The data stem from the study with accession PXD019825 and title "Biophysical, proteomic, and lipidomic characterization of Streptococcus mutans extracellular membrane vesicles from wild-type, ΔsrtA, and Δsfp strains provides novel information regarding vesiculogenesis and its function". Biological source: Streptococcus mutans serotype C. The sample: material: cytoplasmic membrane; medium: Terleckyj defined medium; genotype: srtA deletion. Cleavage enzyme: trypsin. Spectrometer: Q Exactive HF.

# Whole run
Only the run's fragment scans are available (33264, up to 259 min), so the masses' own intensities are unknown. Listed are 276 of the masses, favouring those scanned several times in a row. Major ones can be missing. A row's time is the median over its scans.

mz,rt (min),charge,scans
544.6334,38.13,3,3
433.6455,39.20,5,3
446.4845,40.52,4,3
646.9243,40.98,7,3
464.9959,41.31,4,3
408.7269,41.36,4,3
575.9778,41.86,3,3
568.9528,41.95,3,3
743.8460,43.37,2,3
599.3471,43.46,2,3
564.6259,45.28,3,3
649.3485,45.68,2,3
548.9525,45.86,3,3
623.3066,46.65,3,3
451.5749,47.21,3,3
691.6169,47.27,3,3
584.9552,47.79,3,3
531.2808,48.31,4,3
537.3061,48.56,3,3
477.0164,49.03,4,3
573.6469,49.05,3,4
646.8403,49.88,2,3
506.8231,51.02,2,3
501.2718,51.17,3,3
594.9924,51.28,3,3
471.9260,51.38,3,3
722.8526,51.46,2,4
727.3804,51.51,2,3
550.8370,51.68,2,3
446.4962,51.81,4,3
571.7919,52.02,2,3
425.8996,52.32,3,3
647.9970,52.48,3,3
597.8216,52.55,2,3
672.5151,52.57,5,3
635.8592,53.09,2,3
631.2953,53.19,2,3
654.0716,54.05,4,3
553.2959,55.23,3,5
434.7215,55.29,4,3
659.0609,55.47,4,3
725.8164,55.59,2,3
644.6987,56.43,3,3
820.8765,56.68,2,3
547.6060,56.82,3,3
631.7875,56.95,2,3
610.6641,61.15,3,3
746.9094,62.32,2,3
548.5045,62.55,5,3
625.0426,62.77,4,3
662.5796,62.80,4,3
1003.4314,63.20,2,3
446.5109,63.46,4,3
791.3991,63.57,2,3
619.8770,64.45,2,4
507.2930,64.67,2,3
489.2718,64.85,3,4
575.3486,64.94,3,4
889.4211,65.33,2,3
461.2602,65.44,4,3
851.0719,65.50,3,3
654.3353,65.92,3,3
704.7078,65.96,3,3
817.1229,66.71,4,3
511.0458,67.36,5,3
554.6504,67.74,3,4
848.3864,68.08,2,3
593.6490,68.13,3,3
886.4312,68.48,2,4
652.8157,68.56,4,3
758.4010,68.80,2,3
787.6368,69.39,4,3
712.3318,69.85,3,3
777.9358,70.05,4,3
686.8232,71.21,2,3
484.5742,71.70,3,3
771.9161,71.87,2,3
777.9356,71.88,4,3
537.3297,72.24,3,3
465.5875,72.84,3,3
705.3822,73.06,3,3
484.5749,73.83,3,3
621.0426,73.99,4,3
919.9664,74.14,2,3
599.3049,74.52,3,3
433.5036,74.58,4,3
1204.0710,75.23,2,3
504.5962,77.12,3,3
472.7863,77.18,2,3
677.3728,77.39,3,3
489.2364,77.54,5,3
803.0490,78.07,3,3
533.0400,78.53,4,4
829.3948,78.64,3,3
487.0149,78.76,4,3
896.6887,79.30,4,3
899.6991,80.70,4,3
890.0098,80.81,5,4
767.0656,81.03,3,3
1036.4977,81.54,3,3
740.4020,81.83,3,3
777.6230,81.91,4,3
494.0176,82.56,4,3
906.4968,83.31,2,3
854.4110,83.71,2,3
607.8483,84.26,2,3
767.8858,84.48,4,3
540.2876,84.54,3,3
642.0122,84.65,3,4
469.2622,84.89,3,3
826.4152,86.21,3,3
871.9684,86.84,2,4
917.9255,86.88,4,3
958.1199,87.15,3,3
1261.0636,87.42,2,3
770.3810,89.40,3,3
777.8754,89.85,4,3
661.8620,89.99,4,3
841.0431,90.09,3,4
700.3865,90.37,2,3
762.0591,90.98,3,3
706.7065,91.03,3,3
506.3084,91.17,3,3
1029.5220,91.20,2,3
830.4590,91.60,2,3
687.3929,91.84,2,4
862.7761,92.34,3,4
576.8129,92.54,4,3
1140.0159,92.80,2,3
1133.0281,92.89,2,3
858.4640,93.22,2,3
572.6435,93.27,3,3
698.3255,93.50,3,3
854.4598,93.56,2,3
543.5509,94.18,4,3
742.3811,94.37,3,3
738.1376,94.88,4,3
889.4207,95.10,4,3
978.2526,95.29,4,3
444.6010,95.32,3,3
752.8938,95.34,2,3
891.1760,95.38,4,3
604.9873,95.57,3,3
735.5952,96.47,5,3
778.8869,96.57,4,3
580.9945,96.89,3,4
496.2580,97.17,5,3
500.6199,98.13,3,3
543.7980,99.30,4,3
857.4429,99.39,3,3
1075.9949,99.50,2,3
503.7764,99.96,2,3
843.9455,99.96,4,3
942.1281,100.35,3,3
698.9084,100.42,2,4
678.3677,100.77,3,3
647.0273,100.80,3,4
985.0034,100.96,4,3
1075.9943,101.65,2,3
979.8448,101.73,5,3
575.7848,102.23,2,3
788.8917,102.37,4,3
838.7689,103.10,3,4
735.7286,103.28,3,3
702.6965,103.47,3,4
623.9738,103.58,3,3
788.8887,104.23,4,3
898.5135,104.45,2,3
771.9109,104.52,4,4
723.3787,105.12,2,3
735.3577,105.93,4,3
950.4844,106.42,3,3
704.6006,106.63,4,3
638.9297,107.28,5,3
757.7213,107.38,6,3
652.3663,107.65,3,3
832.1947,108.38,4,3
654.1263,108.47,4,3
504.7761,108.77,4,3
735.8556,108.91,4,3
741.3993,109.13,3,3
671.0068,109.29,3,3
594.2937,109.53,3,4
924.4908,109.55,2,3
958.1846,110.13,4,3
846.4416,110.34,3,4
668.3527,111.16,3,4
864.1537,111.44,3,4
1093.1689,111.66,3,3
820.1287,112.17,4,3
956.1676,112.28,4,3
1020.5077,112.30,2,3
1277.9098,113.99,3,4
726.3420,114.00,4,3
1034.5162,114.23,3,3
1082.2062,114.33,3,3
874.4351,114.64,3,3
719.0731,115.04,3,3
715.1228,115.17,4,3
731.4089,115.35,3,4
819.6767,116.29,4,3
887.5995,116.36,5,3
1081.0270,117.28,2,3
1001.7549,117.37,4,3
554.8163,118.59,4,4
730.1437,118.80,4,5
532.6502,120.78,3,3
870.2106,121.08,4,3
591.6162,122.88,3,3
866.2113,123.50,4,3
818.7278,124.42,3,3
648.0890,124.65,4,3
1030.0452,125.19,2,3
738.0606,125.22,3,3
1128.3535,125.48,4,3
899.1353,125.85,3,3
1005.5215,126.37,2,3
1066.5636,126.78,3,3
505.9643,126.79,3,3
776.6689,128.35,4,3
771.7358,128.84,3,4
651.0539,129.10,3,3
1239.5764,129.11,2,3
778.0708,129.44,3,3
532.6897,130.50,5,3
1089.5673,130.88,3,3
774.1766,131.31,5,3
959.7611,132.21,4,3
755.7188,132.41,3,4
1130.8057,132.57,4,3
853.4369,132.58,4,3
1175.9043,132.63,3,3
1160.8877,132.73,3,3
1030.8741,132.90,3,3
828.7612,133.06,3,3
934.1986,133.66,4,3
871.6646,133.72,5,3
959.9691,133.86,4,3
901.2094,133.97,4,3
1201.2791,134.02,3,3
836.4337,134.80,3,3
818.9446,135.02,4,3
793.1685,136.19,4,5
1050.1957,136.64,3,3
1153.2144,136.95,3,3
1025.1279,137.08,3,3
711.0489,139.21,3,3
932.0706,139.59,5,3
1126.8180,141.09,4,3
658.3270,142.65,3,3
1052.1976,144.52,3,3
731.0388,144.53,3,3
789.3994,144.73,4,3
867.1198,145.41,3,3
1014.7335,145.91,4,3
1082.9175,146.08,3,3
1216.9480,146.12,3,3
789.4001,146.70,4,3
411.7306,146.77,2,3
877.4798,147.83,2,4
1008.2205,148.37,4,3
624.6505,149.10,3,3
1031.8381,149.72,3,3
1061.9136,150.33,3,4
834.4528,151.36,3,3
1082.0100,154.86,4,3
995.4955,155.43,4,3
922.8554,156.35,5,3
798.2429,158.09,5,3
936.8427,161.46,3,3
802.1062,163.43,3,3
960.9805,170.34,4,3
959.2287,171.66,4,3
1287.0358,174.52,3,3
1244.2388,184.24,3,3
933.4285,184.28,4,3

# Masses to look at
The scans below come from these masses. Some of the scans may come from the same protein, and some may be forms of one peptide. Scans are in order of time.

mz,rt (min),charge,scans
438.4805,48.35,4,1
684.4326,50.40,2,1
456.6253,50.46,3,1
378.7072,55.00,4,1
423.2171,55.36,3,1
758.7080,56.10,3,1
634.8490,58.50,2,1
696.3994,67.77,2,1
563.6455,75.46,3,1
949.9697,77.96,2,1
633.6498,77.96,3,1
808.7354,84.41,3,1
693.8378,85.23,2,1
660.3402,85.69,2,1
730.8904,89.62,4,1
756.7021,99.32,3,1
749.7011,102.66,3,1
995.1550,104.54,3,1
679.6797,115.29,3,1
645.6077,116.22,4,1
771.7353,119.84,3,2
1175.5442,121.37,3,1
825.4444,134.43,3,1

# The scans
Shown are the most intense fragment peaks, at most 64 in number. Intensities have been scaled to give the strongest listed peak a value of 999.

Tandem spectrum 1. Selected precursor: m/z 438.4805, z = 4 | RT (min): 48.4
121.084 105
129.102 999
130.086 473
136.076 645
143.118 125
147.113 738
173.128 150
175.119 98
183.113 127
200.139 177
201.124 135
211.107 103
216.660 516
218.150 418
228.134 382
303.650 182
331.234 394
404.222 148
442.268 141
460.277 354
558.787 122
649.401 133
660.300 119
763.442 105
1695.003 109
Fragment annotation:
m/z 147.113: y1
m/z 218.150: y2
m/z 331.234: y3
m/z 460.277: y4
m/z 228.134: b2
m/z 129.102: y1-H2O
m/z 130.086: y1-NH3
m/z 201.124: y2-NH3
m/z 442.268: y4-H2O
m/z 211.107: b2-NH3
m/z 404.222: b7-H2O^2
m/z 200.139: a2
Possible sequences:
  INEKKPDDGFFELAK | fairly high, 90%

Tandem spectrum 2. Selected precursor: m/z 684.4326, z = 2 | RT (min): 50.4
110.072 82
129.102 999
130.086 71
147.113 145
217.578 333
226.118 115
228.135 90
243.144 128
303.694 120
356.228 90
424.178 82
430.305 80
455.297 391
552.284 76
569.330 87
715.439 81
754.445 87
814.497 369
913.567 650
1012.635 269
Fragment annotation:
m/z 147.113: y1
m/z 430.305: y4
m/z 715.439: y7
m/z 814.497: y8
m/z 913.567: y9
m/z 1012.635: y10
m/z 228.135: b2
m/z 356.228: b3
m/z 455.297: b4
m/z 129.102: y1-H2O
m/z 130.086: y1-NH3
m/z 243.144: int. NK
Possible sequences:
  INKVVVEGVAIVK | high, 99%

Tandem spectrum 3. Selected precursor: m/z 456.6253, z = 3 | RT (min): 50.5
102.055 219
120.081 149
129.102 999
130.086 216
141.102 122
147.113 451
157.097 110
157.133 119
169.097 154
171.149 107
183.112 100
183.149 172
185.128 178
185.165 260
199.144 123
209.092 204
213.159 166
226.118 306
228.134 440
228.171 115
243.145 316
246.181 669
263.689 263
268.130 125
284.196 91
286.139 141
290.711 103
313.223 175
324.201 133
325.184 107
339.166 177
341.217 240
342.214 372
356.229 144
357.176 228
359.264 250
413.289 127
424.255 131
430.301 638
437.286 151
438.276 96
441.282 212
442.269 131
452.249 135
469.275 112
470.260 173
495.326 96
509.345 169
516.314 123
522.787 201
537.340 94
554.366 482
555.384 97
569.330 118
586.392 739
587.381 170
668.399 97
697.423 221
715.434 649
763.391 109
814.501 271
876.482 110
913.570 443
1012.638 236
The same neutral mass as scan 2, at another charge and at about the same time. The peaks in common include scan 2's b2, b3, y1, y4, y7, y8, y9 and y10.
Fragment annotation:
m/z 147.113: y1
m/z 246.181: y2
m/z 359.264: y3
m/z 430.301: y4
m/z 586.392: y6
m/z 715.434: y7
m/z 814.501: y8
m/z 913.570: y9
m/z 1012.638: y10
m/z 228.134: b2
m/z 356.229: b3
m/z 554.366: b5
m/z 129.102: y1-H2O
m/z 130.086: y1-NH3
m/z 228.171: y2-H2O
m/z 697.423: y7-H2O
m/z 437.286: b4-H2O
m/z 537.340: b5-NH3
m/z 157.097: int. GV
m/z 157.133: int. AI-CO
m/z 171.149: int. VV-CO
m/z 185.128: int. AI
m/z 185.165: int. IV-CO
m/z 199.144: int. VV
m/z 213.159: int. IV
m/z 243.145: int. NK
m/z 268.130: int. VEG-H2O
m/z 284.196: int. VAI
m/z 286.139: int. VEG
m/z 341.217: int. GVAI
m/z 342.214: int. NKV
m/z 357.176: int. EGVA
m/z 441.282: int. NKVV
m/z 102.055: E immonium
Possible sequences:
  INKVVVEGVAIVK | high, 99%

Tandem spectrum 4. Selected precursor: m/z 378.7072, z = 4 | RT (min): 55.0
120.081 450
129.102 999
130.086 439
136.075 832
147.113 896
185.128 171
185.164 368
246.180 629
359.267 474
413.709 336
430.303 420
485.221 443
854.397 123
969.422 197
Fragment annotation:
m/z 147.113: y1
m/z 246.180: y2
m/z 359.267: y3
m/z 430.303: y4
m/z 854.397: b7
m/z 969.422: b8
m/z 485.221: b8^2
m/z 129.102: y1-H2O
m/z 130.086: y1-NH3
m/z 185.128: int. IA
m/z 120.081: F immonium
m/z 136.075: Y immonium
Possible sequences:
  DKKFDGYDIALVK | high, 99%

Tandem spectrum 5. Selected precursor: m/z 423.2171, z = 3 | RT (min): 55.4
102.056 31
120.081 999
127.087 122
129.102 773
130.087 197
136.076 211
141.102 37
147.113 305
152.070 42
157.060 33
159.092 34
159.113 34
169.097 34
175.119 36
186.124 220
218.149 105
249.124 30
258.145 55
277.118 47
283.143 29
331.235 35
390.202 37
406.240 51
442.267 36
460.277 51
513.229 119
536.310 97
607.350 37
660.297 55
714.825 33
Fragment annotation:
m/z 147.113: y1
m/z 218.149: y2
m/z 331.235: y3
m/z 460.277: y4
m/z 607.350: y5
m/z 513.229: b5
m/z 660.297: b6
m/z 129.102: y1-H2O
m/z 130.087: y1-NH3
m/z 442.267: y4-H2O
m/z 249.124: int. FE-CO
m/z 277.118: int. FE
m/z 390.202: int. FEL
m/z 102.056: E immonium
m/z 120.081: F immonium
Possible sequences:
  KPDDGFFELAK picked at isotope +1 | high, 99%

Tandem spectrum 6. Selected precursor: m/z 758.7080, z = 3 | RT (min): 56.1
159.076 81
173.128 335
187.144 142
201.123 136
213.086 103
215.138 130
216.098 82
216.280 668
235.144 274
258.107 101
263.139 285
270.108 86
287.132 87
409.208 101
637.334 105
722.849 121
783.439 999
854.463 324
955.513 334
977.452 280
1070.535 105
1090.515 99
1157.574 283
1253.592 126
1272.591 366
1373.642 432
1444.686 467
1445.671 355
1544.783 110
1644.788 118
Fragment annotation:
m/z 783.439: y6
m/z 854.463: y7
m/z 955.513: y8
m/z 1070.535: y9
m/z 1157.574: y10
m/z 1272.591: y11
m/z 1373.642: y12
m/z 1444.686: y13
m/z 722.849: y13^2
m/z 1644.788: y15
m/z 159.076: b2
m/z 287.132: b3
m/z 270.108: b3-NH3
m/z 173.128: int. TV-CO
m/z 187.144: int. TI-CO
m/z 201.123: int. TV
m/z 215.138: int. TI
m/z 216.098: int. SQ
m/z 258.107: int. QE
Possible sequences:
  ASQETITVATDSDTAPFTYKK | high, 99%

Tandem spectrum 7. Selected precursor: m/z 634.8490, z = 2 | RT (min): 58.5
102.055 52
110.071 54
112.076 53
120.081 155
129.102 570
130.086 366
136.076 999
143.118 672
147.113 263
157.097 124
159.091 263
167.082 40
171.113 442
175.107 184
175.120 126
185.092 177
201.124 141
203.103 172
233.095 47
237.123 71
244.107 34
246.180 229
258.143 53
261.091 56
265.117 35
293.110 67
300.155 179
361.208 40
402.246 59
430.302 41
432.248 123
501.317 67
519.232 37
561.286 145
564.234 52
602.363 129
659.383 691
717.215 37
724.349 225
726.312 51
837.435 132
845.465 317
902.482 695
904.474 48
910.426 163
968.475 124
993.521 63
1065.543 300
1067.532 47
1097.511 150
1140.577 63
Relative to scan 4, this peptide measures about 243.12 Da lighter. Recurring here: scan 4's y1, y2 and y4. Shifted by that mass: scan 4's b8 to 726.312 (b6 here).
Fragment annotation:
m/z 147.113: y1
m/z 246.180: y2
m/z 430.302: y4
m/z 993.521: y9
m/z 1140.577: y10
m/z 726.312: b6
m/z 910.426: b8
m/z 129.102: y1-H2O
m/z 130.086: y1-NH3
m/z 300.155: int. DIA
m/z 120.081: F immonium
m/z 136.076: Y immonium
Possible sequences:
  KFDGYDIALVK | high, 99%

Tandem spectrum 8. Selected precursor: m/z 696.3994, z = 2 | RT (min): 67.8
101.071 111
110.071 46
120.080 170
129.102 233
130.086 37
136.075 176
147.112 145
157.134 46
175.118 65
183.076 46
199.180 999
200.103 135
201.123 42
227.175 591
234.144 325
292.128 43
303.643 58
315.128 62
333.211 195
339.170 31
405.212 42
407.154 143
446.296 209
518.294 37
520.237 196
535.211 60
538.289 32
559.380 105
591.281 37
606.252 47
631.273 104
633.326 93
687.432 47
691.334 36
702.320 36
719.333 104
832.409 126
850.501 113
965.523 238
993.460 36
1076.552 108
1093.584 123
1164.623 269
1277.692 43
Fragment annotation:
m/z 147.112: y1
m/z 234.144: y2
m/z 333.211: y3
m/z 446.296: y4
m/z 129.102: y1-H2O
m/z 130.086: y1-NH3
m/z 136.075: Y immonium
Possible sequences:
  YLLLGDDRIVSK | fairly high, 90%

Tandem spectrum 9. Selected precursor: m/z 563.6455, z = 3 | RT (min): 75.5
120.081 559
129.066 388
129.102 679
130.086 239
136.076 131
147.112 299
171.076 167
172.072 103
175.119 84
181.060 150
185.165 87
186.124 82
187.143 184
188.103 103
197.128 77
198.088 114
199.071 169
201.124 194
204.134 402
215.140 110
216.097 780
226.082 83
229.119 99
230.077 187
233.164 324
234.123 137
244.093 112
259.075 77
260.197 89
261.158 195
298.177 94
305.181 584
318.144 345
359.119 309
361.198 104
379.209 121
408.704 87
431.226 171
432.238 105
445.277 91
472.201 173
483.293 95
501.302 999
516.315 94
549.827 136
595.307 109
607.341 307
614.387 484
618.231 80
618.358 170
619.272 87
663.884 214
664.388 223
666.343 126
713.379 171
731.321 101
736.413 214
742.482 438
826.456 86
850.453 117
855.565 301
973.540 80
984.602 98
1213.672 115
Fragment annotation:
m/z 147.112: y1
m/z 204.134: y2
m/z 305.181: y3
m/z 501.302: y5
m/z 614.387: y6
m/z 742.482: y7
m/z 855.565: y8
m/z 984.602: y9
m/z 549.827: y10^2
m/z 1213.672: y11
m/z 607.341: y11^2
m/z 663.884: y12^2
m/z 216.097: b2
m/z 129.102: y1-H2O
m/z 130.086: y1-NH3
m/z 186.124: y2-H2O
m/z 483.293: y5-H2O
m/z 198.088: b2-H2O
m/z 199.071: b2-NH3
m/z 188.103: a2
m/z 197.128: int. PV
m/z 201.124: int. VT
m/z 226.082: int. NE-H2O
m/z 229.119: int. LD
m/z 230.077: int. DN
m/z 233.164: int. FL-CO
m/z 244.093: int. NE
m/z 261.158: int. FL
m/z 298.177: int. PVT
m/z 359.119: int. DNE
m/z 472.201: int. LDNE
m/z 120.081: F immonium
m/z 664.388: y12^2 iso1
Possible sequences:
  TNFLDNEIKLPVTGK | high, 99%

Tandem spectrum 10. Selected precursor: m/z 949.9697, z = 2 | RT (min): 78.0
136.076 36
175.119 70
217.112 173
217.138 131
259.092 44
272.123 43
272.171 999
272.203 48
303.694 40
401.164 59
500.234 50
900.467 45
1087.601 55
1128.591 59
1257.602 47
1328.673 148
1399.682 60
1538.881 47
Fragment annotation:
m/z 175.119: y1
m/z 272.171: y2
m/z 900.467: y8
m/z 1128.591: y10
m/z 1328.673: y12
m/z 1399.682: y13
m/z 272.123: b3
m/z 401.164: b4
m/z 500.234: b5
m/z 259.092: int. EE
Possible sequences:
  AAEEVAAEDISVEVVDPR | fairly high, 90%

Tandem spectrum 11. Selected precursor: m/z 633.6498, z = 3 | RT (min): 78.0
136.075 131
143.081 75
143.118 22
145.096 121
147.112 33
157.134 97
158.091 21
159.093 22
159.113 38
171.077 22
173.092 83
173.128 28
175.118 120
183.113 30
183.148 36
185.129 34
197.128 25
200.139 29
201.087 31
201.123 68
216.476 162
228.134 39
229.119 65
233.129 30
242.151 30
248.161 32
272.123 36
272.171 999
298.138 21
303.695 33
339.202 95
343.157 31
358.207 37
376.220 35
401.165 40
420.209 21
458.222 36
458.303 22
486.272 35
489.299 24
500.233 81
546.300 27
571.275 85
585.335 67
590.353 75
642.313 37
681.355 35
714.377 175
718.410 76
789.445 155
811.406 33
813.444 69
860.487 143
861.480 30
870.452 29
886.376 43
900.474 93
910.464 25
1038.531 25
Same neutral mass as scan 10, in a different charge state and at about the same time. Recurring here: that scan's b3, b4, b5, y1, y2 and y8.
Fragment annotation:
m/z 175.118: y1
m/z 272.171: y2
m/z 486.272: y4
m/z 585.335: y5
m/z 714.377: y6
m/z 813.444: y7
m/z 900.474: y8
m/z 143.081: b2
m/z 272.123: b3
m/z 401.165: b4
m/z 500.233: b5
m/z 571.275: b6
m/z 642.313: b7
m/z 886.376: b9
m/z 158.091: y1-NH3
m/z 173.092: int. AE-CO
m/z 173.128: int. IS-CO
m/z 183.113: int. IS-H2O
m/z 201.087: int. AE
m/z 201.123: int. IS
m/z 229.119: int. EV
m/z 242.151: int. VAA
Possible sequences:
  AAEEVAAEDISVEVVDPR | high, 99%

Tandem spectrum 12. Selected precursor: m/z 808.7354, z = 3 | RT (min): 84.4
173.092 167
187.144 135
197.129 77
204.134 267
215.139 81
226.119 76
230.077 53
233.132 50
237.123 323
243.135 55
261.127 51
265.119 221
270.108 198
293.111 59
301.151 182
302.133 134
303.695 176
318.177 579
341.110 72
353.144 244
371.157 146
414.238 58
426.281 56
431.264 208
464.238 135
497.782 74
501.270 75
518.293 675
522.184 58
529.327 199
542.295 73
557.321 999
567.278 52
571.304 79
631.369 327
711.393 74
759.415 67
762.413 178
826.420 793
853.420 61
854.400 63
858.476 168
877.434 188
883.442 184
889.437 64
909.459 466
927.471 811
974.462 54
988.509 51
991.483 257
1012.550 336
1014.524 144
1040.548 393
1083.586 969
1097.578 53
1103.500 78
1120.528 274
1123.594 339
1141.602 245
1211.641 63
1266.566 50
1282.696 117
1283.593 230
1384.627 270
Fragment annotation:
m/z 204.134: y2
m/z 318.177: y3
m/z 431.264: y4
m/z 518.293: y5
m/z 631.369: y6
m/z 762.413: y7
m/z 877.434: y8
m/z 991.483: y9
m/z 1120.528: y10
m/z 1283.593: y11
m/z 1384.627: y12
m/z 426.281: b4
m/z 557.321: b5
m/z 711.393: b7
m/z 826.420: b8
m/z 927.471: b9
m/z 464.238: b9^2
m/z 1040.548: b10
m/z 1141.602: b11
m/z 571.304: b11^2
m/z 301.151: y3-NH3
m/z 414.238: y4-NH3
m/z 501.270: y5-NH3
m/z 974.462: y9-NH3
m/z 1103.500: y10-NH3
m/z 1266.566: y11-NH3
m/z 909.459: b9-H2O
m/z 1123.594: b11-H2O
m/z 529.327: a5
m/z 187.144: int. TI-CO
m/z 197.129: int. TI-H2O
m/z 215.139: int. TI
m/z 230.077: int. ND
m/z 237.123: int. TY-CO
m/z 265.119: int. TY
m/z 270.108: int. PGD
m/z 293.111: int. YE
m/z 371.157: int. PGDT
m/z 522.184: int. YEND
Possible sequences:
  RVIGMPGDTITYENDMLSINGK | high, 99%

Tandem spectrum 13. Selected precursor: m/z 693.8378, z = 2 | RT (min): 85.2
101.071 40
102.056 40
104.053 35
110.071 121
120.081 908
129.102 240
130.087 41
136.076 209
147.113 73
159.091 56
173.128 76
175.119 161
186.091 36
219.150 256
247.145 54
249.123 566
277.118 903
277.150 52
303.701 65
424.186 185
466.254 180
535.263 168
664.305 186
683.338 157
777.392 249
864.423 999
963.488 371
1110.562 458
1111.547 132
Fragment annotation:
m/z 175.119: y1
m/z 535.263: y4
m/z 664.305: y5
m/z 777.392: y6
m/z 864.423: y7
m/z 963.488: y8
m/z 1110.562: y9
m/z 277.118: b2
m/z 424.186: b3
m/z 249.123: a2
m/z 219.150: int. FV-CO
m/z 247.145: int. FV
m/z 101.071: Q immonium
m/z 102.056: E immonium
m/z 104.053: M immonium
m/z 120.081: F immonium
Possible sequences:
  FEFVSLETMQR | high, 99%

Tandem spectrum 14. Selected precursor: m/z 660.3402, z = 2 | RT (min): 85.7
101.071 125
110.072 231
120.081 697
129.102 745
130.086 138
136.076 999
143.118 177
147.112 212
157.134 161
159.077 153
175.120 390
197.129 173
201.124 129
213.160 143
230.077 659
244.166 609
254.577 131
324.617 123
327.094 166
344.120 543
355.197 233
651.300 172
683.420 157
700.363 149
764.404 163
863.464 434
Fragment annotation:
m/z 147.112: y1
m/z 244.166: y2
m/z 764.404: y6
m/z 863.464: y7
m/z 230.077: b2
m/z 344.120: b3
m/z 129.102: y1-H2O
m/z 130.086: y1-NH3
m/z 355.197: y3-H2O
m/z 327.094: b3-NH3
m/z 213.160: int. IV
m/z 120.081: F immonium
Possible sequences:
  DNNIVIFMEPK | fairly high, 90%

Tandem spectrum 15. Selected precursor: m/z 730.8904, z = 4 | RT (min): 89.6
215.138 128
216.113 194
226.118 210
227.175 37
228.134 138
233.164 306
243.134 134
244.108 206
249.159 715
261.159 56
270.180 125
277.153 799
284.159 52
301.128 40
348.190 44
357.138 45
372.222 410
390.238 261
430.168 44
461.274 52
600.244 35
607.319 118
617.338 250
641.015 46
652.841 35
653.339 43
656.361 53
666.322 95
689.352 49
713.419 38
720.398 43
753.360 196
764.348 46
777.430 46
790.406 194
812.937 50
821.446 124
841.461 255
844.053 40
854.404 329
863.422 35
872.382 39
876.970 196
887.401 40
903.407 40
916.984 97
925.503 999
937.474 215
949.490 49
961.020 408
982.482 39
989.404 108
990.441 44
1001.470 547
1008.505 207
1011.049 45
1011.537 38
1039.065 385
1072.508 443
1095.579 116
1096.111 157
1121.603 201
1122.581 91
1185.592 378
Fragment annotation:
m/z 656.361: y11^2
m/z 777.430: y13^2
m/z 812.937: y14^2
m/z 841.461: y15^2
m/z 876.970: y16^2
m/z 925.503: y17^2
m/z 617.338: y17^3
m/z 961.020: y18^2
m/z 641.015: y18^3
m/z 1039.065: y20^2
m/z 244.108: b2
m/z 301.128: b3
m/z 430.168: b4
m/z 916.984: y17-NH3^2
m/z 600.244: b6-H2O
m/z 982.482: b10-H2O
m/z 216.113: a2
m/z 226.118: int. PAG
m/z 228.134: int. GVA
m/z 270.180: int. IGV
Possible sequences:
  GWGESTIIGVAPAGAEIHTRPFQLVTGR | fairly high, 90%
Probably mixed in: YLLAFTSFM[Oxidation]PQK (2+, m/z 731.38): b2 277.153, y3 372.222, b3 390.238, b4 461.274, y5 666.322, y6 753.360, y7 854.404, y8 1001.470, y9 1072.508, y10 1185.592

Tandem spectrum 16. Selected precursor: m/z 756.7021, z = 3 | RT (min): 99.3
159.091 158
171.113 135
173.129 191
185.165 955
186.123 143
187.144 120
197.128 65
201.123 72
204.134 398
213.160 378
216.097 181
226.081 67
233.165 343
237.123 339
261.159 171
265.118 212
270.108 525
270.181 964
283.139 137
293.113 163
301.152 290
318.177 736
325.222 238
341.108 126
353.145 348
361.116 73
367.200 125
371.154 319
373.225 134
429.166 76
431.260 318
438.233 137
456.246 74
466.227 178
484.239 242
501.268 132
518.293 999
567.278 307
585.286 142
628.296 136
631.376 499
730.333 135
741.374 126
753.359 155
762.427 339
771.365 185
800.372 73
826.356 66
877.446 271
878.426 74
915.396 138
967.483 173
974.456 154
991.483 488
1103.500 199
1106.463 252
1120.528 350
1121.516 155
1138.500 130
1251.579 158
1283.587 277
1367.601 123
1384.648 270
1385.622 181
Against scan 12, the neutral mass is about 156.10 Da lighter. The peaks in common include scan 12's y4, y5, y6, y8, y9, y10, y11 and y12. Shifted by that mass: that scan's b4 to 270.181 (b3 here), b9 to 771.365 (b8 here).
Fragment annotation:
m/z 204.134: y2
m/z 318.177: y3
m/z 431.260: y4
m/z 518.293: y5
m/z 631.376: y6
m/z 877.446: y8
m/z 991.483: y9
m/z 1120.528: y10
m/z 1283.587: y11
m/z 1384.648: y12
m/z 213.160: b2
m/z 270.181: b3
m/z 771.365: b8
m/z 186.123: y2-H2O
m/z 301.152: y3-NH3
m/z 501.268: y5-NH3
m/z 974.456: y9-NH3
m/z 1103.500: y10-NH3
m/z 1367.601: y12-NH3
m/z 753.359: b8-H2O
m/z 967.483: b10-H2O
m/z 185.165: a2
m/z 171.113: int. IG
m/z 173.129: int. LS-CO
m/z 201.123: int. LS
m/z 237.123: int. TY-CO
m/z 265.118: int. TY
m/z 270.108: int. PGD
m/z 293.113: int. YE
m/z 361.116: int. NDM
m/z 371.154: int. PGDT
m/z 484.239: int. PGDTI
m/z 585.286: int. PGDTIT
Possible sequences:
  VIGMPGDTITYENDMLSINGK | high, 99%

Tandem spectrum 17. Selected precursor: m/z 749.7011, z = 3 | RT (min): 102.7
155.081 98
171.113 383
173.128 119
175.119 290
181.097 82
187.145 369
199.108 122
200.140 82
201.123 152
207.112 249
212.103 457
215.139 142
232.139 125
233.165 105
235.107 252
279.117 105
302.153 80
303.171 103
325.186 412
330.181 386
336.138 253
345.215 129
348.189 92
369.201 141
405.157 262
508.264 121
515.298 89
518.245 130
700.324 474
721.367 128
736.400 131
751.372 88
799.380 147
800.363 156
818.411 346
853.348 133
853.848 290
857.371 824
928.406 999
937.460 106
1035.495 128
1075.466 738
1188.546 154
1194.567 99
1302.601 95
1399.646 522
Fragment annotation:
m/z 175.119: y1
m/z 232.139: y2
m/z 369.201: y3
m/z 800.363: y7
m/z 857.371: y8
m/z 928.406: y9
m/z 1075.466: y10
m/z 1188.546: y11
m/z 1302.601: y12
m/z 1399.646: y13
m/z 700.324: y13^2
m/z 799.380: y15^2
m/z 201.123: b2
m/z 348.189: b3
m/z 330.181: b3-H2O
m/z 518.245: b5-H2O
m/z 173.128: a2
m/z 171.113: int. GL
m/z 181.097: int. PT-H2O
m/z 199.108: int. PT
m/z 207.112: int. SF-CO
m/z 212.103: int. PN
m/z 235.107: int. SF
m/z 279.117: int. FM
m/z 302.153: int. MGL
m/z 325.186: int. PNL
m/z 336.138: int. FMG
Possible sequences:
  ISFMGLPTPNLFAGGENMHGR picked at isotope +1 | high, 99%

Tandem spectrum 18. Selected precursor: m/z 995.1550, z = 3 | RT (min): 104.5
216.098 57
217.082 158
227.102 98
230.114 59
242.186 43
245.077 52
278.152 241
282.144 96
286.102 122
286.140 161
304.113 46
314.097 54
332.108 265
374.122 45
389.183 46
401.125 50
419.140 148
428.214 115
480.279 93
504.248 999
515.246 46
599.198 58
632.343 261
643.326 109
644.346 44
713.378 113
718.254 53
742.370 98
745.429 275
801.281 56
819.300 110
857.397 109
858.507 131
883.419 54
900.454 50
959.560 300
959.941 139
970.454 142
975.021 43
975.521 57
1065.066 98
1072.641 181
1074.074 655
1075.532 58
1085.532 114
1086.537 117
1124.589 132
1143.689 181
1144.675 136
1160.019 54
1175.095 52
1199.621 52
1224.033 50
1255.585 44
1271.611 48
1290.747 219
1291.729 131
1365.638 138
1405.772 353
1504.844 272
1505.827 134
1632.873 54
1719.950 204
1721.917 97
Fragment annotation:
m/z 278.152: y2
m/z 504.248: y4
m/z 632.343: y5
m/z 745.429: y6
m/z 858.507: y7
m/z 959.560: y8
m/z 480.279: y8^2
m/z 1072.641: y9
m/z 1143.689: y10
m/z 1290.747: y11
m/z 1405.772: y12
m/z 1504.844: y13
m/z 1719.950: y15
m/z 975.021: y17^2
m/z 1074.074: y19^2
m/z 1124.589: y20^2
m/z 332.108: b3
m/z 419.140: b4
m/z 389.183: y3-H2O
m/z 1065.066: y19-H2O^2
m/z 314.097: b3-H2O
m/z 401.125: b4-H2O
m/z 718.254: b7-H2O
m/z 819.300: b8-H2O
m/z 304.113: a3
m/z 216.098: int. QS
m/z 217.082: int. ES
m/z 227.102: int. PE
m/z 230.114: int. TQ
m/z 242.186: int. LK
m/z 245.077: int. DE
m/z 428.214: int. PTTQ
m/z 515.246: int. PTTQS
m/z 975.521: y17^2 iso1
Possible sequences:
  SDESSETTPTTQSQVDFALTILKPEMK | high, 99%

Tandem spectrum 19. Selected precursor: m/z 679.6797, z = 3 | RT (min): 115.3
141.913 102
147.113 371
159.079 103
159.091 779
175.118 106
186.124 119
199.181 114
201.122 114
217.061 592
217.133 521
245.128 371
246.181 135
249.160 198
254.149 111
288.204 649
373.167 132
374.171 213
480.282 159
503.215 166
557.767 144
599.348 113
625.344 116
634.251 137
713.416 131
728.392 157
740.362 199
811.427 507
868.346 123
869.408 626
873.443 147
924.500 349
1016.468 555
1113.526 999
Fragment annotation:
m/z 147.113: y1
m/z 246.181: y2
m/z 480.282: y4
m/z 740.362: y6
m/z 869.408: y7
m/z 1016.468: y8
m/z 1113.526: y9
m/z 186.124: b2
m/z 625.344: b6
m/z 811.427: b7
m/z 924.500: b8
m/z 217.133: int. PF-CO
m/z 245.128: int. PF
m/z 254.149: int. GPV
m/z 373.167: int. WW
m/z 374.171: int. PFE
m/z 503.215: int. PFEE
m/z 634.251: int. PFEEM
m/z 159.091: W immonium
Possible sequences:
  GKGPVWWLPFEEMYAVK | high, 99%

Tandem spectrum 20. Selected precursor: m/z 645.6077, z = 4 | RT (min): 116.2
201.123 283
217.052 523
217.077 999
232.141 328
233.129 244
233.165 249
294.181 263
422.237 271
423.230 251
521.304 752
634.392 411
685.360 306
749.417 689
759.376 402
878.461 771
Fragment annotation:
m/z 294.181: y2
m/z 422.237: y3
m/z 521.304: y4
m/z 634.392: y5
m/z 749.417: y6
m/z 878.461: y7
Possible sequences:
  INDKGKLELFLPYGLEDIVQFK | fairly high, 90%

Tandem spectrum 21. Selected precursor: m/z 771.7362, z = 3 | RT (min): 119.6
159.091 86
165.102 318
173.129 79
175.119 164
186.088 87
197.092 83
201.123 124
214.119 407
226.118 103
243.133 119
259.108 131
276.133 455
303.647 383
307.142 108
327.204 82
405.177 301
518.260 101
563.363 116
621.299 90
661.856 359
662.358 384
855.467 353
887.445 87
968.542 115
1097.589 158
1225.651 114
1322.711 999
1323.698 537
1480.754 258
Fragment annotation:
m/z 175.119: y1
m/z 563.363: y4
m/z 855.467: y6
m/z 968.542: y7
m/z 1097.589: y8
m/z 1225.651: y9
m/z 1322.711: y10
m/z 661.856: y10^2
m/z 1480.754: y12
m/z 276.133: b2
m/z 405.177: b3
m/z 518.260: b4
m/z 259.108: b2-NH3
m/z 226.118: int. PQ
m/z 243.133: int. EL
m/z 662.358: y10^2 iso1
Possible sequences:
  FQELMALGTPQEIYEFLKR | high, 99%

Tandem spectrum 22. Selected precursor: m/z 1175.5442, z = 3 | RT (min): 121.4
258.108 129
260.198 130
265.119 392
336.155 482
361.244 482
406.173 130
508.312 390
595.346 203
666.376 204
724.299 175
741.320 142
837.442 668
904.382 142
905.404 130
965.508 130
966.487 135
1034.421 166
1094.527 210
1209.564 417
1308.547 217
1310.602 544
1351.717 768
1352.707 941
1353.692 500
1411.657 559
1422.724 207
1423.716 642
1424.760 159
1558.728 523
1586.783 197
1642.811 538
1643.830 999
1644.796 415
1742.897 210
Fragment annotation:
m/z 260.198: y2
m/z 361.244: y3
m/z 508.312: y4
m/z 595.346: y5
m/z 666.376: y6
m/z 837.442: y8
m/z 965.508: y9
m/z 1094.527: y10
m/z 1209.564: y11
m/z 1310.602: y12
m/z 1411.657: y13
m/z 1558.728: y14
m/z 265.119: b2
m/z 336.155: b3
m/z 741.320: b6
m/z 904.382: b7
m/z 1308.547: b10
m/z 724.299: b6-NH3
m/z 1034.421: b8-NH3
m/z 258.108: int. QE
m/z 406.173: int. YNQ
Possible sequences:
  TYAYNQYFQELASQSTAFTTDEQGNASFTIK | high, 99%

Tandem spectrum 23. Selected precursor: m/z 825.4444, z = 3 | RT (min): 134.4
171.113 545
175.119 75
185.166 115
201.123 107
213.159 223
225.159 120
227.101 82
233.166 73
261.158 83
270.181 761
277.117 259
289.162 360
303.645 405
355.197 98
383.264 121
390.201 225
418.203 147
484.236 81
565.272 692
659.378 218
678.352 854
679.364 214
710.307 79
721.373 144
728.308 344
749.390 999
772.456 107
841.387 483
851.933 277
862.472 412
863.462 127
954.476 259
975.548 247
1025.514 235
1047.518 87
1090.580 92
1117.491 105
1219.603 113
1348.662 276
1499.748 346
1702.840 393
Fragment annotation:
m/z 175.119: y1
m/z 289.162: y2
m/z 418.203: y3
m/z 565.272: y4
m/z 678.352: y5
m/z 749.390: y6
m/z 862.472: y7
m/z 975.548: y8
m/z 1090.580: y9
m/z 1219.603: y10
m/z 1348.662: y11
m/z 1702.840: y14
m/z 851.933: y14^2
m/z 171.113: b2
m/z 270.181: b3
m/z 383.264: b4
m/z 659.378: b6
m/z 772.456: b7
m/z 1499.748: b13
m/z 863.462: b15^2
m/z 185.166: int. VL-CO
m/z 213.159: int. VL
m/z 227.101: int. PE
m/z 261.158: int. LF
m/z 277.117: int. FE
m/z 355.197: int. PEK
m/z 390.201: int. LFE
m/z 484.236: int. PEKE
m/z 728.308: int. PEKEED
Possible sequences:
  AVVLFEIPEKEEDLLALFENR | high, 99%

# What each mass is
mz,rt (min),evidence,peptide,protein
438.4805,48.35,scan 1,INEKKPDDGFFELAK,recJ
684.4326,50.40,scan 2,INKVVVEGVAIVK,rplX
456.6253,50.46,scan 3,INKVVVEGVAIVK,rplX
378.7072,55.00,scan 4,DKKFDGYDIALVK,Transporter substrate-binding domain-containing protein (A0AAX1JZT6)
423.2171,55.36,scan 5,KPDDGFFELAK picked at isotope +1,recJ
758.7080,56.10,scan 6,ASQETITVATDSDTAPFTYKK,Transporter substrate-binding domain-containing protein (A0AAX1JZT6)
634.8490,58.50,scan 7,KFDGYDIALVK,Transporter substrate-binding domain-containing protein (A0AAX1JZT6)
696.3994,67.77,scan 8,YLLLGDDRIVSK,lepB
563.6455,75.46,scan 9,TNFLDNEIKLPVTGK,murF
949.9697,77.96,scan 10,AAEEVAAEDISVEVVDPR,adhB
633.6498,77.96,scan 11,AAEEVAAEDISVEVVDPR,adhB
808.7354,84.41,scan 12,RVIGMPGDTITYENDMLSINGK,lepB
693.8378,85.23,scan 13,FEFVSLETMQR,pepT
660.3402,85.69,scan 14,DNNIVIFMEPK,adhB
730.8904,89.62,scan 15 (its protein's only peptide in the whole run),GWGESTIIGVAPAGAEIHTRPFQLVTGR,S-(hydroxymethyl)glutathione dehydrogenase (A0AAX1K2B0) (rests on one peptide)
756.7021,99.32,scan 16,VIGMPGDTITYENDMLSINGK,lepB
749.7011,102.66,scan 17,ISFMGLPTPNLFAGGENMHGR picked at isotope +1,pepT
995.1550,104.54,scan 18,SDESSETTPTTQSQVDFALTILKPEMK,pepT
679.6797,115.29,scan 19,GKGPVWWLPFEEMYAVK,HIT family protein (A0AAX1K1B9)
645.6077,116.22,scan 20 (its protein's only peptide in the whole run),INDKGKLELFLPYGLEDIVQFK,Nucleotidyltransferase family protein (Q8DVZ2) (rests on one peptide)
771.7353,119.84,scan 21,FQELMALGTPQEIYEFLKR,recJ
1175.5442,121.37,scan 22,TYAYNQYFQELASQSTAFTTDEQGNASFTIK,lepB
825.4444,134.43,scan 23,AVVLFEIPEKEEDLLALFENR,recJ

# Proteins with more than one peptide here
- Scans 1, 5, 21 and 23: 4 peptides of Single-stranded-DNA-specific exonuclease RecJ (recJ, A0AAX1K3K9). These scans cover residues 10-24, 589-609 and 714-732 of its 734 residues.
- Scans 4, 6 and 7: 3 peptides of Transporter substrate-binding domain-containing protein (IGS65_005615, A0AAX1JZT6). These scans cover residues 28-61 of its 273 residues.
- Scans 8, 12, 16 and 22: 4 peptides of Signal peptidase I (lepB, A0AAX1K2A8). These scans cover residues 72-93, 115-145 and 151-162 of its 195 residues.
- Scans 10, 11 and 14: 2 peptides of Acetoin dehydrogenase (TPP-dependent), E1 component beta subunit (adhB, Q8DWD6). These scans cover residues 173-183 and 229-246 of its 337 residues.
- Scans 13, 17 and 18: 3 peptides of Peptidase T (pepT, Q8CWX9). These scans cover residues 20-46 and 362-393 of its 406 residues.